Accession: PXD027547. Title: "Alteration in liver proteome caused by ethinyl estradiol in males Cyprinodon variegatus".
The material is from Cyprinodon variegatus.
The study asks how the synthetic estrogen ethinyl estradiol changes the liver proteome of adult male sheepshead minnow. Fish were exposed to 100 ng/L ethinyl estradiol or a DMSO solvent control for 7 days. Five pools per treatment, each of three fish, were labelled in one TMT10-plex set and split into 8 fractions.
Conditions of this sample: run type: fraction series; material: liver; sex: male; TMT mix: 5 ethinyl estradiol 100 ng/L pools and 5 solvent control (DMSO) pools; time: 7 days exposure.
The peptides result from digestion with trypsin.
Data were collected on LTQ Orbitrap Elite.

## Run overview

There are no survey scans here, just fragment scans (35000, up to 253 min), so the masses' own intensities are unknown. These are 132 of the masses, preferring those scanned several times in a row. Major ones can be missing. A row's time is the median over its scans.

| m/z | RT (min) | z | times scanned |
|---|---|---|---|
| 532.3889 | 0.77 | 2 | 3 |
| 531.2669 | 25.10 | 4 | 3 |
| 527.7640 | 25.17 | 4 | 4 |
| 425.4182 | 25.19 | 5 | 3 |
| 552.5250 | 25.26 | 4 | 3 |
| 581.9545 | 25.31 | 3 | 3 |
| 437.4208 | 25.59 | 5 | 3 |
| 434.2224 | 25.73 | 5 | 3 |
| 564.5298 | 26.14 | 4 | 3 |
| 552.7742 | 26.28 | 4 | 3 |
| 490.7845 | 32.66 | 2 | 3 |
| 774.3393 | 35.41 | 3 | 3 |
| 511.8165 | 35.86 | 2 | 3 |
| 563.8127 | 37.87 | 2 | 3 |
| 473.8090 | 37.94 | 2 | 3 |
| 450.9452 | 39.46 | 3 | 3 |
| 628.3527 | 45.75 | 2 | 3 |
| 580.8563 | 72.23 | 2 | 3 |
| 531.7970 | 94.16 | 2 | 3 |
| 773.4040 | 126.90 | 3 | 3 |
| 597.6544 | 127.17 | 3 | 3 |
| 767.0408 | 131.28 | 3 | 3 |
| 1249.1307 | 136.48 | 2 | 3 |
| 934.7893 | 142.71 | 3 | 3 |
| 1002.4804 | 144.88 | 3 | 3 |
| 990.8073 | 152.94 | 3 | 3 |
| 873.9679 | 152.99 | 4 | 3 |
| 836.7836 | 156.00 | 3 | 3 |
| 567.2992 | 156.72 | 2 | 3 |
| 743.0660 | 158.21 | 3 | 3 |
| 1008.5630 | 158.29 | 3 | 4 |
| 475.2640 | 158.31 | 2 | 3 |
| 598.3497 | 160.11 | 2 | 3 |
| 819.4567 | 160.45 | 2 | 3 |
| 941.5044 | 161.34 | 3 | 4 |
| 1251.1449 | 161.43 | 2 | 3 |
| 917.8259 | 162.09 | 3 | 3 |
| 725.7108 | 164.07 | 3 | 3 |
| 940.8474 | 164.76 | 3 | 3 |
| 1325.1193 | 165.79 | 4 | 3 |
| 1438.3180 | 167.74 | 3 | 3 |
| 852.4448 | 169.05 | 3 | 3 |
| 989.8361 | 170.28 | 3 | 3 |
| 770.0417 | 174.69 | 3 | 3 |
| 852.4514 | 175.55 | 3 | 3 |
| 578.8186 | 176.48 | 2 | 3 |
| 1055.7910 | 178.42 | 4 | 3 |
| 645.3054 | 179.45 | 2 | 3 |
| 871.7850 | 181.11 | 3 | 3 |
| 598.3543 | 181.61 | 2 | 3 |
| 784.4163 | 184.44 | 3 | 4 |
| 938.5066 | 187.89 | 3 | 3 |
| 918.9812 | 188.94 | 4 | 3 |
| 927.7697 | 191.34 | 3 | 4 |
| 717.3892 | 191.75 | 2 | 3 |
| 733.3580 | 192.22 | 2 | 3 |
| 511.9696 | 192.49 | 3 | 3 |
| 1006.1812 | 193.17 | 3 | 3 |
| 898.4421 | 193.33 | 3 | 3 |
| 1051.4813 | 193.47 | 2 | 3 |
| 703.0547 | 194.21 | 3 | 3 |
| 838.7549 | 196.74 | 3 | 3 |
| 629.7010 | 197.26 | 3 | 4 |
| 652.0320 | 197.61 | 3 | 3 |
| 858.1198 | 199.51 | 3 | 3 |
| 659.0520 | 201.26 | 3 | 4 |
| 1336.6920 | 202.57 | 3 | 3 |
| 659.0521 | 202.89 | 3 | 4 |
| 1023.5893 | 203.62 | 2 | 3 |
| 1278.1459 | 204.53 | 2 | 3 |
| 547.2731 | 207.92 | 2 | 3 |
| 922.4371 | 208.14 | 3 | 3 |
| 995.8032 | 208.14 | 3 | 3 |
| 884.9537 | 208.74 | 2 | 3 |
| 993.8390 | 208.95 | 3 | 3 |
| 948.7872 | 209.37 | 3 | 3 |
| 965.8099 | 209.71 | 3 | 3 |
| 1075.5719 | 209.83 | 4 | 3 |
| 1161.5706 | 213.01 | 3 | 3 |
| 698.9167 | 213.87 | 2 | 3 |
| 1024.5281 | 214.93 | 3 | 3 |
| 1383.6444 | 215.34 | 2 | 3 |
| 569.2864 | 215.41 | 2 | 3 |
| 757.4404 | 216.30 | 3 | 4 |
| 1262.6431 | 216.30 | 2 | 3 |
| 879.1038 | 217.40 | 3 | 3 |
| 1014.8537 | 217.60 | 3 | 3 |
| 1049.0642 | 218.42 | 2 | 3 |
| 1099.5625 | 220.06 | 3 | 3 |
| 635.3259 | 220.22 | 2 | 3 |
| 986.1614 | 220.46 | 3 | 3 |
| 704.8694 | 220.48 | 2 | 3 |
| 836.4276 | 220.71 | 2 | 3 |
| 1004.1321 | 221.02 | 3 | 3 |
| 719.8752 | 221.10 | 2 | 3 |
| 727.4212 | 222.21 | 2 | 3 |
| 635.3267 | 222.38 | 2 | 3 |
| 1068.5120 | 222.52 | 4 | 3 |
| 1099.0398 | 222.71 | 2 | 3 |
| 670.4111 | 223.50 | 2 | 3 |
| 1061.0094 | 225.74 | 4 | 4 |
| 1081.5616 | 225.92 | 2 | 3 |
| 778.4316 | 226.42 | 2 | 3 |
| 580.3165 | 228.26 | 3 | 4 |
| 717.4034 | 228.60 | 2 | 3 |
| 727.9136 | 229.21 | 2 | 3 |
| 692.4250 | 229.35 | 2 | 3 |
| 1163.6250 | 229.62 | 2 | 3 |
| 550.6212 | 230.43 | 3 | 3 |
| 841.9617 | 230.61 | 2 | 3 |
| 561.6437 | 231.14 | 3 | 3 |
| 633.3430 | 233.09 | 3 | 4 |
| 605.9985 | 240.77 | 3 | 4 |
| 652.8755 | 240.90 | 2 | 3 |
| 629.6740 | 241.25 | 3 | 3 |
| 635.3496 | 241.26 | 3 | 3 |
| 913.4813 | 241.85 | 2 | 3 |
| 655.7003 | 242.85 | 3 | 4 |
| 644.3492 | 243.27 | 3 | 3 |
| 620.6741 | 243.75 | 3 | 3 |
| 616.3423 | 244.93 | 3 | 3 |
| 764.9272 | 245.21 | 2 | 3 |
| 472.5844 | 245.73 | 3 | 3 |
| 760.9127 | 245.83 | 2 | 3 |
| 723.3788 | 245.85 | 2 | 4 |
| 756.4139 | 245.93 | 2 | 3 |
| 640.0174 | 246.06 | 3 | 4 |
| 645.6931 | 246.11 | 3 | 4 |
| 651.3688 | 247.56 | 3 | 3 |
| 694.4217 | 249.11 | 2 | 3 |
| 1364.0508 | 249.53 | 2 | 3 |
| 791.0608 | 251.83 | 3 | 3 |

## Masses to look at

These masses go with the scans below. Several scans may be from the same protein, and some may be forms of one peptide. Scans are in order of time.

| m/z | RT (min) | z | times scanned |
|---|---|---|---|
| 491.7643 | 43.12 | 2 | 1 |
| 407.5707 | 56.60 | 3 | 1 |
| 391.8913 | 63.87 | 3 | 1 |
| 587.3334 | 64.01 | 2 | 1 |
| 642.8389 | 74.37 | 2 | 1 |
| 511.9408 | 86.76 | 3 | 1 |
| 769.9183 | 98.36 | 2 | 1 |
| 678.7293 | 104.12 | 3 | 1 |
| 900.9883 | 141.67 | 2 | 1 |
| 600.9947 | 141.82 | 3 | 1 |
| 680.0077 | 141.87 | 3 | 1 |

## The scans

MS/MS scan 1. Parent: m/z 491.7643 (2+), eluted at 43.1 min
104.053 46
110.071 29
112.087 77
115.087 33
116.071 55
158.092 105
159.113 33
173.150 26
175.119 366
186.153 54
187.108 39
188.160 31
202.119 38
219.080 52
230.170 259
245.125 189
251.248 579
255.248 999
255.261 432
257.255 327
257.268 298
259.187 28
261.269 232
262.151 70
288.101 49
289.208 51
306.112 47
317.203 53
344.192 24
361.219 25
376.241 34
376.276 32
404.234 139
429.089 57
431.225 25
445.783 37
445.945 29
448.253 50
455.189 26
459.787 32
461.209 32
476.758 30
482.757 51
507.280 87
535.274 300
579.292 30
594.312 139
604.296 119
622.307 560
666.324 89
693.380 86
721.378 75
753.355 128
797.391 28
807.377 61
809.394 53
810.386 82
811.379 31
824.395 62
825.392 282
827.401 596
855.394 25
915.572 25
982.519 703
Call: [TMT6plex]-SSMSVSR - 99%
Assignments:
104.053 46 imm M
110.071 29 ?
112.087 77 imm R-NH3
115.087 33 ?
116.071 55 ?
158.092 105 y_1-NH3
159.113 33 ?
173.150 26 ?
175.119 366 y_1
186.153 54 ?
187.108 39 ?
188.160 31 ?
202.119 38 ?
219.080 52 ?
230.170 259 tag ion
245.125 189 y_2-NH3
251.248 579 ?
255.248 999 ?
255.261 432 ?
257.255 327 ?
257.268 298 ?
259.187 28 ?
261.269 232 ?
262.151 70 y_2
288.101 49 internal-SMS-H2O
289.208 51 a_1
306.112 47 internal-SMS
317.203 53 b_1
344.192 24 y_3-NH3
361.219 25 y_3
376.241 34 a_2
376.276 32 ?
404.234 139 b_2
429.089 57 ?
431.225 25 y_4-NH3
445.783 37 ?
445.945 29 ?
448.253 50 y_4
455.189 26 ?
459.787 32 ?
461.209 32 ?
476.758 30 ?
482.757 51 precursor-H2O(2+)
507.280 87 a_3
535.274 300 b_3
579.292 30 y_5
594.312 139 a_4
604.296 119 b_4-H2O
622.307 560 b_4
666.324 89 y_6
693.380 86 a_5
721.378 75 b_5
753.355 128 ?
797.391 28 ?
807.377 61 ?
809.394 53 ?
810.386 82 ?
811.379 31 ?
824.395 62 ?
825.392 282 ?
827.401 596 ?
855.394 25 ?
915.572 25 ?
982.519 703 precursor

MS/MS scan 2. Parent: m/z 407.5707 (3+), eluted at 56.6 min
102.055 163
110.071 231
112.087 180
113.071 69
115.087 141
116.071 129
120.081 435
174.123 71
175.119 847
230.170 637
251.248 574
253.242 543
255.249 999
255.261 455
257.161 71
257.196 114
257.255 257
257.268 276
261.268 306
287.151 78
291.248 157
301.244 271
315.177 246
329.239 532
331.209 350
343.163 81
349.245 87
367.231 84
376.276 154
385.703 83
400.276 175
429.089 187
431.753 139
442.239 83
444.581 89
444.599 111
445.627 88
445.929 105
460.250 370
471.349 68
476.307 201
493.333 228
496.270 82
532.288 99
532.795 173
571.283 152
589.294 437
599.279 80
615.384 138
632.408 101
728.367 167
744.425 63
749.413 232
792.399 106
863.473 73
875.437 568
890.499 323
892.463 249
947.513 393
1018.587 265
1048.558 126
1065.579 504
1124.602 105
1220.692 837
Call: [TMT6plex]-VFREEGVR - 99%
Assignments:
102.055 163 imm E
110.071 231 ?
112.087 180 imm R-NH3
113.071 69 ?
115.087 141 ?
116.071 129 ?
120.081 435 imm F
174.123 71 ?
175.119 847 y_1
230.170 637 tag ion
251.248 574 ?
253.242 543 ?
255.249 999 ?
255.261 455 ?
257.161 71 y_2-NH3
257.196 114 ?
257.255 257 ?
257.268 276 ?
261.268 306 ?
287.151 78 ?
291.248 157 ?
301.244 271 a_1
315.177 246 ?
329.239 532 b_1
331.209 350 y_3
343.163 81 ?
349.245 87 ?
367.231 84 ?
376.276 154 ?
385.703 83 ?
400.276 175 ?
429.089 187 ?
431.753 139 ?
442.239 83 y_4-H2O
444.581 89 ?
444.599 111 ?
445.627 88 ?
445.929 105 ?
460.250 370 y_4
471.349 68 ?
476.307 201 b_2
493.333 228 ?
496.270 82 ?
532.288 99 ?
532.795 173 ?
571.283 152 y_5-H2O
589.294 437 y_5
599.279 80 ?
615.384 138 b_3-NH3
632.408 101 b_3
728.367 167 y_6-NH3
744.425 63 b_4-NH3
749.413 232 ?
792.399 106 ?
863.473 73 ?
875.437 568 y_7-NH3
890.499 323 b_5
892.463 249 y_7
947.513 393 b_6
1018.587 265 ?
1048.558 126 ?
1065.579 504 ?
1124.602 105 ?
1220.692 837 precursor

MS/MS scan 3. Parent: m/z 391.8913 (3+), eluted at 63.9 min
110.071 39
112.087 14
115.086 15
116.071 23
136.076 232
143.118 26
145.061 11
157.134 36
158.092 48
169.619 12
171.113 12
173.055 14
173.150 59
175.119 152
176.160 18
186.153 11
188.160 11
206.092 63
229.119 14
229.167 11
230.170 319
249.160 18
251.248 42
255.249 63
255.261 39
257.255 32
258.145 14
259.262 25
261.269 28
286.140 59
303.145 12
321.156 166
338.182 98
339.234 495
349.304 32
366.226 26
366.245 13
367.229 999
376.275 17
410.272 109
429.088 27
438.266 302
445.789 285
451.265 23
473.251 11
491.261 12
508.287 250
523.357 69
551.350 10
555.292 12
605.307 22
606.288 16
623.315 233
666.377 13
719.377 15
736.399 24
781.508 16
Call: [TMT6plex]-HAIDGLYR - 99%
Assignments:
110.071 39 imm H
112.087 14 imm R-NH3
115.086 15 ?
116.071 23 ?
136.076 232 imm Y
143.118 26 internal-GL-CO
145.061 11 internal-DG-CO
157.134 36 ?
158.092 48 y_1-NH3
169.619 12 ?
171.113 12 internal-GL
173.055 14 internal-DG
173.150 59 ?
175.119 152 y_1
176.160 18 ?
186.153 11 ?
188.160 11 ?
206.092 63 ?
229.119 14 internal-ID
229.167 11 ?
230.170 319 tag ion
249.160 18 ?
251.248 42 ?
255.249 63 ?
255.261 39 ?
257.255 32 ?
258.145 14 ?
259.262 25 ?
261.269 28 ?
286.140 59 internal-IDG
303.145 12 ?
321.156 166 y_2-NH3
338.182 98 y_2
339.234 495 a_1
349.304 32 ?
366.226 26 ?
366.245 13 ?
367.229 999 b_1
376.275 17 ?
410.272 109 a_2
429.088 27 ?
438.266 302 b_2
445.789 285 ?
451.265 23 y_3
473.251 11 ?
491.261 12 y_4-NH3
508.287 250 y_4
523.357 69 a_3
551.350 10 b_3
555.292 12 ?
605.307 22 y_5-H2O
606.288 16 y_5-NH3
623.315 233 y_5
666.377 13 b_4
719.377 15 y_6-NH3
736.399 24 y_6
781.508 16 ?

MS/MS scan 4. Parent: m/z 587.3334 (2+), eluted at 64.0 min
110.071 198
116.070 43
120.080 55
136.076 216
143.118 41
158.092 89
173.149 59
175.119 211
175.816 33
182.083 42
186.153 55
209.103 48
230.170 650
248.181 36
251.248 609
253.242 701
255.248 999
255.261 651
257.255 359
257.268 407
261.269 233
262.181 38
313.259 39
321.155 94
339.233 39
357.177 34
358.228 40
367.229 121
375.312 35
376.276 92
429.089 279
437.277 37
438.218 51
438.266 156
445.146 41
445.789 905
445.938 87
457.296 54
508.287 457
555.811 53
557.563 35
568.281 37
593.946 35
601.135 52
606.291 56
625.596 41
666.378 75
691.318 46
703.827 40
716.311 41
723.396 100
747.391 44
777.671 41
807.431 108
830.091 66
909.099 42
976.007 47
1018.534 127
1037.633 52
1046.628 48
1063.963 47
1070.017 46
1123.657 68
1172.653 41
The same neutral mass as scan 3, at another charge and at about the same time. Recurring here: that scan's b_1, b_2, b_4, y_1 and y_4.
Call: [TMT6plex]-HAIDGLYR - 95%
Assignments:
110.071 198 imm H
116.070 43 ?
120.080 55 ?
136.076 216 imm Y
143.118 41 ?
158.092 89 y_1-NH3
173.149 59 ?
175.119 211 y_1
175.816 33 ?
182.083 42 ?
186.153 55 ?
209.103 48 ?
230.170 650 tag ion
248.181 36 ?
251.248 609 ?
253.242 701 ?
255.248 999 ?
255.261 651 ?
257.255 359 ?
257.268 407 ?
261.269 233 ?
262.181 38 ?
313.259 39 ?
321.155 94 y_2-NH3
339.233 39 a_1
357.177 34 ?
358.228 40 ?
367.229 121 b_1
375.312 35 ?
376.276 92 ?
429.089 279 ?
437.277 37 ?
438.218 51 ?
438.266 156 b_2
445.146 41 ?
445.789 905 ?
445.938 87 ?
457.296 54 ?
508.287 457 y_4
555.811 53 ?
557.563 35 ?
568.281 37 ?
593.946 35 ?
601.135 52 ?
606.291 56 y_5-NH3
625.596 41 ?
666.378 75 b_4
691.318 46 ?
703.827 40 ?
716.311 41 ?
723.396 100 b_5
747.391 44 ?
777.671 41 ?
807.431 108 y_7
830.091 66 ?
909.099 42 ?
976.007 47 ?
1018.534 127 ?
1037.633 52 ?
1046.628 48 ?
1063.963 47 ?
1070.017 46 ?
1123.657 68 ?
1172.653 41 ?

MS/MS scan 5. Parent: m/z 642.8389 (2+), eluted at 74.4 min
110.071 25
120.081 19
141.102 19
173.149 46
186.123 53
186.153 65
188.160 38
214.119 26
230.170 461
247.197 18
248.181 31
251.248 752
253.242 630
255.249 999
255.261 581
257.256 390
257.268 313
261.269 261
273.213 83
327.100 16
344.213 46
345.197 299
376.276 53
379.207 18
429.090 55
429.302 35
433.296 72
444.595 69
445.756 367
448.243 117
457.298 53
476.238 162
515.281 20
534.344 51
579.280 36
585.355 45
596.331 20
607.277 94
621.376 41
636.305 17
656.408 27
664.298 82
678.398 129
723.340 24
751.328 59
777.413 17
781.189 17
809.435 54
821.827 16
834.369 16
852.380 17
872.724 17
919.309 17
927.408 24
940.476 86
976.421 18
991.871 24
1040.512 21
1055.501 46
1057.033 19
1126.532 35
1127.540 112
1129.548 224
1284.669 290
Call: [TMT6plex]-DMMGSTGK[TMT6plex] - 99%
Assignments:
110.071 25 ?
120.081 19 ?
141.102 19 ?
173.149 46 ?
186.123 53 ?
186.153 65 ?
188.160 38 ?
214.119 26 ?
230.170 461 tag ion
247.197 18 ?
248.181 31 ?
251.248 752 ?
253.242 630 ?
255.249 999 ?
255.261 581 ?
257.256 390 ?
257.268 313 ?
261.269 261 ?
273.213 83 ?
327.100 16 ?
344.213 46 ?
345.197 299 b_1
376.276 53 y_1
379.207 18 ?
429.090 55 ?
429.302 35 ?
433.296 72 y_2
444.595 69 ?
445.756 367 ?
448.243 117 a_2
457.298 53 ?
476.238 162 b_2
515.281 20 ?
534.344 51 y_3
579.280 36 a_3
585.355 45 ?
596.331 20 ?
607.277 94 b_3
621.376 41 y_4
636.305 17 a_4
656.408 27 ?
664.298 82 b_4
678.398 129 y_5
723.340 24 a_5
751.328 59 b_5
777.413 17 ?
781.189 17 ?
809.435 54 y_6
821.827 16 ?
834.369 16 b_6-H2O
852.380 17 b_6
872.724 17 ?
919.309 17 ?
927.408 24 ?
940.476 86 y_7
976.421 18 ?
991.871 24 ?
1040.512 21 ?
1055.501 46 ?
1057.033 19 ?
1126.532 35 ?
1127.540 112 ?
1129.548 224 ?
1284.669 290 precursor

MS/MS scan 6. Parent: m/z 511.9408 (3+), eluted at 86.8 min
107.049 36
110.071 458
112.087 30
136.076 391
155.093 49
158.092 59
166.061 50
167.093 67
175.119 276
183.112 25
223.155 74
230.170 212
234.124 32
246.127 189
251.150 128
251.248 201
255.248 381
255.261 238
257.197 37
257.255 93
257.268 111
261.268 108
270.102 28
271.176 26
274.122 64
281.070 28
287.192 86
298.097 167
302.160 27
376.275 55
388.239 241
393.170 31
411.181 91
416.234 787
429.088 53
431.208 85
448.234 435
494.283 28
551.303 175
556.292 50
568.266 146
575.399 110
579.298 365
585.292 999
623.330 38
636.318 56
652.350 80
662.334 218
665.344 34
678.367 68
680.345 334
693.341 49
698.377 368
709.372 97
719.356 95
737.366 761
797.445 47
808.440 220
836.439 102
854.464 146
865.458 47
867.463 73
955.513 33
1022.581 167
Call: [TMT6plex]-GEYTGVLHC[Carbamidomethyl]LR - 99%
Assignments:
107.049 36 ?
110.071 458 imm H
112.087 30 imm R-NH3
136.076 391 imm Y
155.093 49 ?
158.092 59 y_1-NH3
166.061 50 ?
167.093 67 ?
175.119 276 y_1
183.112 25 ?
223.155 74 internal-LH-CO
230.170 212 tag ion
234.124 32 ?
246.127 189 internal-C[Carbamidomethyl]L-CO
251.150 128 internal-LH
251.248 201 ?
255.248 381 ?
255.261 238 ?
257.197 37 ?
257.255 93 ?
257.268 111 ?
261.268 108 ?
270.102 28 internal-HC[Carbamidomethyl]-CO
271.176 26 y_2-NH3
274.122 64 internal-C[Carbamidomethyl]L
281.070 28 ?
287.192 86 b_1
298.097 167 internal-HC[Carbamidomethyl]
302.160 27 ?
376.275 55 ?
388.239 241 a_2
393.170 31 ?
411.181 91 internal-LHC[Carbamidomethyl]
416.234 787 b_2
429.088 53 ?
431.208 85 y_3-NH3
448.234 435 y_3
494.283 28 ?
551.303 175 a_3
556.292 50 ?
568.266 146 y_4-NH3
575.399 110 ?
579.298 365 b_3
585.292 999 y_4
623.330 38 ?
636.318 56 ?
652.350 80 a_4
662.334 218 b_4-H2O
665.344 34 ?
678.367 68 ?
680.345 334 b_4
693.341 49 ?
698.377 368 y_5
709.372 97 a_5
719.356 95 b_5-H2O
737.366 761 b_5
797.445 47 y_6
808.440 220 a_6
836.439 102 b_6
854.464 146 y_7
865.458 47 ?
867.463 73 ?
955.513 33 y_8
1022.581 167 ?

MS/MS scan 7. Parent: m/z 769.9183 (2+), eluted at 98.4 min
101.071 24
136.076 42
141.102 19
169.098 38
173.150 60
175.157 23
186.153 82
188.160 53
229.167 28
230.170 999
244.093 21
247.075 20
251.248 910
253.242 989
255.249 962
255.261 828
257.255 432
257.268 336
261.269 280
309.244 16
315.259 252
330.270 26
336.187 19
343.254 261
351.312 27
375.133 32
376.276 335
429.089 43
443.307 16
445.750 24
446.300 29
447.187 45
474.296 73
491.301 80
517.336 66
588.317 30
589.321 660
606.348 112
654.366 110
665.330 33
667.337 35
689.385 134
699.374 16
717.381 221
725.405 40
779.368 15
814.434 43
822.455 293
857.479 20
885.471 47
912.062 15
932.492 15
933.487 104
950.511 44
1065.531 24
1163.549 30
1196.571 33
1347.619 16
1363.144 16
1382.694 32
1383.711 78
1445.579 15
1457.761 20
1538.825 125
Call: [TMT6plex]-LMDQPAYDK[TMT6plex] - 99%
Assignments:
101.071 24 imm Q
136.076 42 imm Y
141.102 19 ?
169.098 38 ?
173.150 60 ?
175.157 23 ?
186.153 82 ?
188.160 53 ?
229.167 28 ?
230.170 999 tag ion
244.093 21 ?
247.075 20 ?
251.248 910 ?
253.242 989 ?
255.249 962 ?
255.261 828 ?
257.255 432 ?
257.268 336 ?
261.269 280 ?
309.244 16 ?
315.259 252 a_1
330.270 26 ?
336.187 19 ?
343.254 261 b_1
351.312 27 ?
375.133 32 internal-MDQ
376.276 335 y_1
429.089 43 ?
443.307 16 ?
445.750 24 ?
446.300 29 a_2
447.187 45 internal-PAYD
474.296 73 b_2
491.301 80 y_2
517.336 66 ?
588.317 30 ?
589.321 660 b_3
606.348 112 ?
654.366 110 y_3
665.330 33 ?
667.337 35 ?
689.385 134 a_4
699.374 16 b_4-H2O
717.381 221 b_4
725.405 40 y_4
779.368 15 ?
814.434 43 b_5
822.455 293 y_5
857.479 20 a_6
885.471 47 b_6
912.062 15 ?
932.492 15 ?
933.487 104 y_6-NH3
950.511 44 y_6
1065.531 24 y_7
1163.549 30 b_8
1196.571 33 y_8
1347.619 16 ?
1363.144 16 ?
1382.694 32 ?
1383.711 78 ?
1445.579 15 ?
1457.761 20 ?
1538.825 125 precursor

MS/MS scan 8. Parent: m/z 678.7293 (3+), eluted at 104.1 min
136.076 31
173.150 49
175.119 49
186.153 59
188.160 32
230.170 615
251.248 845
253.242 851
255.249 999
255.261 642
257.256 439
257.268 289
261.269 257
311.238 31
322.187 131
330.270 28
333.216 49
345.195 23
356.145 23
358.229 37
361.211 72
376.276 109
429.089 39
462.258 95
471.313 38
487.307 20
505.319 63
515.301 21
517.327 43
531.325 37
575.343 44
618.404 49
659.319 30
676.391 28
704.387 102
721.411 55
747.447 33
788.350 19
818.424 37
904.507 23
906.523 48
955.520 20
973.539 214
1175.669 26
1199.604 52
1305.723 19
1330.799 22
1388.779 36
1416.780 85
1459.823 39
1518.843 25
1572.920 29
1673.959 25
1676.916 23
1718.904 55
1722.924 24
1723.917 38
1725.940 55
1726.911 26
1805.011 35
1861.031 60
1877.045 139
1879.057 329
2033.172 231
Call: [TMT6plex]-MTIEK[TMT6plex]PEELEK[TMT6plex] - 90%
Assignments:
136.076 31 ?
173.150 49 ?
175.119 49 ?
186.153 59 ?
188.160 32 ?
230.170 615 tag ion
251.248 845 ?
253.242 851 ?
255.249 999 ?
255.261 642 ?
257.256 439 ?
257.268 289 ?
261.269 257 ?
311.238 31 ?
322.187 131 ?
330.270 28 ?
333.216 49 a_1
345.195 23 ?
356.145 23 ?
358.229 37 ?
361.211 72 b_1
376.276 109 y_1
429.089 39 ?
462.258 95 b_2
471.313 38 ?
487.307 20 y_2-H2O
505.319 63 y_2
515.301 21 ?
517.327 43 ?
531.325 37 b_5(2+)
575.343 44 b_3
618.404 49 y_3
659.319 30 ?
676.391 28 a_4
704.387 102 b_4
721.411 55 ?
747.447 33 y_4
788.350 19 ?
818.424 37 ?
904.507 23 ?
906.523 48 ?
955.520 20 ?
973.539 214 y_6
1175.669 26 ?
1199.604 52 ?
1305.723 19 ?
1330.799 22 y_7
1388.779 36 a_8
1416.780 85 b_8
1459.823 39 ?
1518.843 25 ?
1572.920 29 y_9
1673.959 25 y_10
1676.916 23 ?
1718.904 55 ?
1722.924 24 ?
1723.917 38 ?
1725.940 55 ?
1726.911 26 ?
1805.011 35 ?
1861.031 60 ?
1877.045 139 ?
1879.057 329 ?
2033.172 231 ?

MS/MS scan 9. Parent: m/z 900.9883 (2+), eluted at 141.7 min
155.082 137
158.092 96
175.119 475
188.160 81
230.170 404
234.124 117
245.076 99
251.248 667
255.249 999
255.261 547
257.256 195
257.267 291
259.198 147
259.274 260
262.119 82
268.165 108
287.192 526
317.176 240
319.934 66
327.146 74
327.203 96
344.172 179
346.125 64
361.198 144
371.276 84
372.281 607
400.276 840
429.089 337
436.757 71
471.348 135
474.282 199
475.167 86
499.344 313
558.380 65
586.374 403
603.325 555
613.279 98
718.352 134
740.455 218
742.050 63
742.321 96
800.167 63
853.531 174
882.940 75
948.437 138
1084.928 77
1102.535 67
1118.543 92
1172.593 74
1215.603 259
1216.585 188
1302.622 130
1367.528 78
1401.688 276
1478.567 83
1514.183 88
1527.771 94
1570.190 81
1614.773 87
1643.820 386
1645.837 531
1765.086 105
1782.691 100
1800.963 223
Call: [TMT6plex]-GIVSPGLTEDELWR - 99%
Assignments:
155.082 137 internal-PG
158.092 96 y_1-NH3
175.119 475 y_1
188.160 81 ?
230.170 404 tag ion
234.124 117 ?
245.076 99 internal-ED
251.248 667 ?
255.249 999 ?
255.261 547 ?
257.256 195 ?
257.267 291 ?
259.198 147 a_1
259.274 260 ?
262.119 82 ?
268.165 108 internal-PGL
287.192 526 b_1
317.176 240 ?
319.934 66 ?
327.146 74 ?
327.203 96 ?
344.172 179 y_2-NH3
346.125 64 internal-TED
361.198 144 y_2
371.276 84 ?
372.281 607 a_2
400.276 840 b_2
429.089 337 ?
436.757 71 ?
471.348 135 a_3
474.282 199 y_3
475.167 86 internal-TEDE
499.344 313 b_3
558.380 65 a_4
586.374 403 b_4
603.325 555 y_4
613.279 98 internal-PGLTED
718.352 134 y_5
740.455 218 b_6
742.050 63 ?
742.321 96 ?
800.167 63 ?
853.531 174 b_7
882.940 75 ?
948.437 138 y_7
1084.928 77 ?
1102.535 67 ?
1118.543 92 y_9
1172.593 74 ?
1215.603 259 y_10
1216.585 188 ?
1302.622 130 y_11
1367.528 78 ?
1401.688 276 y_12
1478.567 83 ?
1514.183 88 ?
1527.771 94 ?
1570.190 81 ?
1614.773 87 ?
1643.820 386 ?
1645.837 531 ?
1765.086 105 ?
1782.691 100 ?
1800.963 223 precursor

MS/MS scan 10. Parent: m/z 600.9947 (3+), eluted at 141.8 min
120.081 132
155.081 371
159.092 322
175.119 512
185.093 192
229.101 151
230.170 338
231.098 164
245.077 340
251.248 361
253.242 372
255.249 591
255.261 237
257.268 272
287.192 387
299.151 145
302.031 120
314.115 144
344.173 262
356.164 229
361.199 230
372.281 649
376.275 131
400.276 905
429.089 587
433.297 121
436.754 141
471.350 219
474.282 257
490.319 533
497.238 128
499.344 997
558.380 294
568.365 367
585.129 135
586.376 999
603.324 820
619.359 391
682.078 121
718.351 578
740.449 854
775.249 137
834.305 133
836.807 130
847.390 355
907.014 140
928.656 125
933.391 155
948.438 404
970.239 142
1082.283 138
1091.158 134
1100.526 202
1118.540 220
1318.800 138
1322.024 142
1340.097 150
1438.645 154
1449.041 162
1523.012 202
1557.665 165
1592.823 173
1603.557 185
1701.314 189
The same neutral mass as scan 9, in a different charge state and at about the same time. The peaks in common include that scan's b_6, y_1, y_2, y_3, y_4, y_5, y_7 and y_9.
Call: [TMT6plex]-GIVSPGLTEDELWR - 99%
Assignments:
120.081 132 ?
155.081 371 internal-PG
159.092 322 imm W
175.119 512 y_1
185.093 192 internal-SP
229.101 151 ?
230.170 338 tag ion
231.098 164 internal-TE
245.077 340 internal-ED
251.248 361 ?
253.242 372 ?
255.249 591 ?
255.261 237 ?
257.268 272 ?
287.192 387 b_1
299.151 145 ?
302.031 120 ?
314.115 144 ?
344.173 262 y_2-NH3
356.164 229 ?
361.199 230 y_2
372.281 649 a_2
376.275 131 ?
400.276 905 b_2
429.089 587 ?
433.297 121 ?
436.754 141 ?
471.350 219 a_3
474.282 257 y_3
490.319 533 ?
497.238 128 ?
499.344 997 b_3
558.380 294 a_4
568.365 367 b_4-H2O
585.129 135 ?
586.376 999 b_4
603.324 820 y_4
619.359 391 ?
682.078 121 ?
718.351 578 y_5
740.449 854 b_6
775.249 137 ?
834.305 133 ?
836.807 130 ?
847.390 355 y_6
907.014 140 ?
928.656 125 ?
933.391 155 ?
948.438 404 y_7
970.239 142 ?
1082.283 138 ?
1091.158 134 ?
1100.526 202 y_9-H2O
1118.540 220 y_9
1318.800 138 ?
1322.024 142 ?
1340.097 150 ?
1438.645 154 ?
1449.041 162 ?
1523.012 202 ?
1557.665 165 ?
1592.823 173 ?
1603.557 185 ?
1701.314 189 ?

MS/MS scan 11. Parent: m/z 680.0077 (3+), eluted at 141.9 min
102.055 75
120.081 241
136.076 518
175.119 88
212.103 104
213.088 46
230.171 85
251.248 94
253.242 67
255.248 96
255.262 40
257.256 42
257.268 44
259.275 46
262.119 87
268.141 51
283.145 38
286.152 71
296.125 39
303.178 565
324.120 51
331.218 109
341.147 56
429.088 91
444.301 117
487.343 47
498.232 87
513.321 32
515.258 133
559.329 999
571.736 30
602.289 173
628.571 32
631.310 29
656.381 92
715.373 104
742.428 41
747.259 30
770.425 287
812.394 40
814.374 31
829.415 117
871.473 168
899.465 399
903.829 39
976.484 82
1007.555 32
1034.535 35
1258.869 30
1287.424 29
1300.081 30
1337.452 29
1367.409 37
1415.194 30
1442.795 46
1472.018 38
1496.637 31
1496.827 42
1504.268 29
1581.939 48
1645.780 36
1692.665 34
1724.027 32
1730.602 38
Call: [TMT6plex]-TLDPNEYFNLSPDQR - 99%
Assignments:
102.055 75 imm E
120.081 241 imm F
136.076 518 imm Y
175.119 88 y_1
212.103 104 internal-PN
213.088 46 internal-DP
230.171 85 tag ion
251.248 94 ?
253.242 67 ?
255.248 96 ?
255.262 40 ?
257.256 42 ?
257.268 44 ?
259.275 46 ?
262.119 87 internal-FN
268.141 51 ?
283.145 38 ?
286.152 71 y_2-NH3
296.125 39 ?
303.178 565 y_2
324.120 51 ?
331.218 109 b_1
341.147 56 internal-PNE
429.088 91 ?
444.301 117 b_2
487.343 47 ?
498.232 87 y_4-NH3
513.321 32 ?
515.258 133 y_4
559.329 999 b_3
571.736 30 ?
602.289 173 y_5
628.571 32 ?
631.310 29 ?
656.381 92 b_4
715.373 104 y_6
742.428 41 a_5
747.259 30 ?
770.425 287 b_5
812.394 40 y_7-NH3
814.374 31 ?
829.415 117 y_7
871.473 168 a_6
899.465 399 b_6
903.829 39 ?
976.484 82 y_8
1007.555 32 ?
1034.535 35 ?
1258.869 30 ?
1287.424 29 ?
1300.081 30 ?
1337.452 29 ?
1367.409 37 ?
1415.194 30 ?
1442.795 46 ?
1472.018 38 ?
1496.637 31 ?
1496.827 42 ?
1504.268 29 ?
1581.939 48 ?
1645.780 36 ?
1692.665 34 ?
1724.027 32 ?
1730.602 38 ?

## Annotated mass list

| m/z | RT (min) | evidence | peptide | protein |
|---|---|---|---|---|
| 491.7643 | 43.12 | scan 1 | [TMT6plex]-SSMSVSR | Sidoreflexin (A0A3Q2D955) |
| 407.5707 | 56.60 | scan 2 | [TMT6plex]-VFREEGVR | Mitochondrial dicarboxylate carrier (A0A3Q2D7N2) |
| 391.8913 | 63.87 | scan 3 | [TMT6plex]-HAIDGLYR | Mitochondrial dicarboxylate carrier (A0A3Q2D7N2) |
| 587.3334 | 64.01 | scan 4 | [TMT6plex]-HAIDGLYR | Mitochondrial dicarboxylate carrier (A0A3Q2D7N2) |
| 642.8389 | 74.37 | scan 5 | [TMT6plex]-DMMGSTGK[TMT6plex] | Mitochondrial dicarboxylate carrier (A0A3Q2D7N2) |
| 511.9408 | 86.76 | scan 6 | [TMT6plex]-GEYTGVLHC[Carbamidomethyl]LR | Mitochondrial dicarboxylate carrier (A0A3Q2D7N2) |
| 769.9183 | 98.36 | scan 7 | [TMT6plex]-LMDQPAYDK[TMT6plex] | Glycine cleavage system H protein, mitochondrial (A0A3Q2EEB1) |
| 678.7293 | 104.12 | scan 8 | [TMT6plex]-MTIEK[TMT6plex]PEELEK[TMT6plex] | Glycine cleavage system H protein, mitochondrial (A0A3Q2EEB1) |
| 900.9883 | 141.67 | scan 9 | [TMT6plex]-GIVSPGLTEDELWR | Sidoreflexin (A0A3Q2D955) |
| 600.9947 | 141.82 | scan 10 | [TMT6plex]-GIVSPGLTEDELWR | Sidoreflexin (A0A3Q2D955) |
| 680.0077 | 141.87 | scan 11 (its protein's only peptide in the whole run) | [TMT6plex]-TLDPNEYFNLSPDQR | NADH dehydrogenase [ubiquinone] 1 beta subcomplex subunit 4 (A0A3Q2CKD4) (rests on one peptide) |

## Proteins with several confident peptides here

- Scans 1, 9 and 10: 2 peptides of Sidoreflexin (A0A3Q2D955). These scans cover residues 57-70 and 291-297 of its 322 residues.
- Scans 2, 3, 4, 5 and 6: 4 peptides of Mitochondrial dicarboxylate carrier (A0A3Q2D7N2). These scans cover residues 86-93, 142-157 and 231-241 of its 286 residues.
- Scans 7 and 8: 2 peptides of Glycine cleavage system H protein, mitochondrial (A0A3Q2EEB1). These scans cover residues 149-168 of its 175 residues.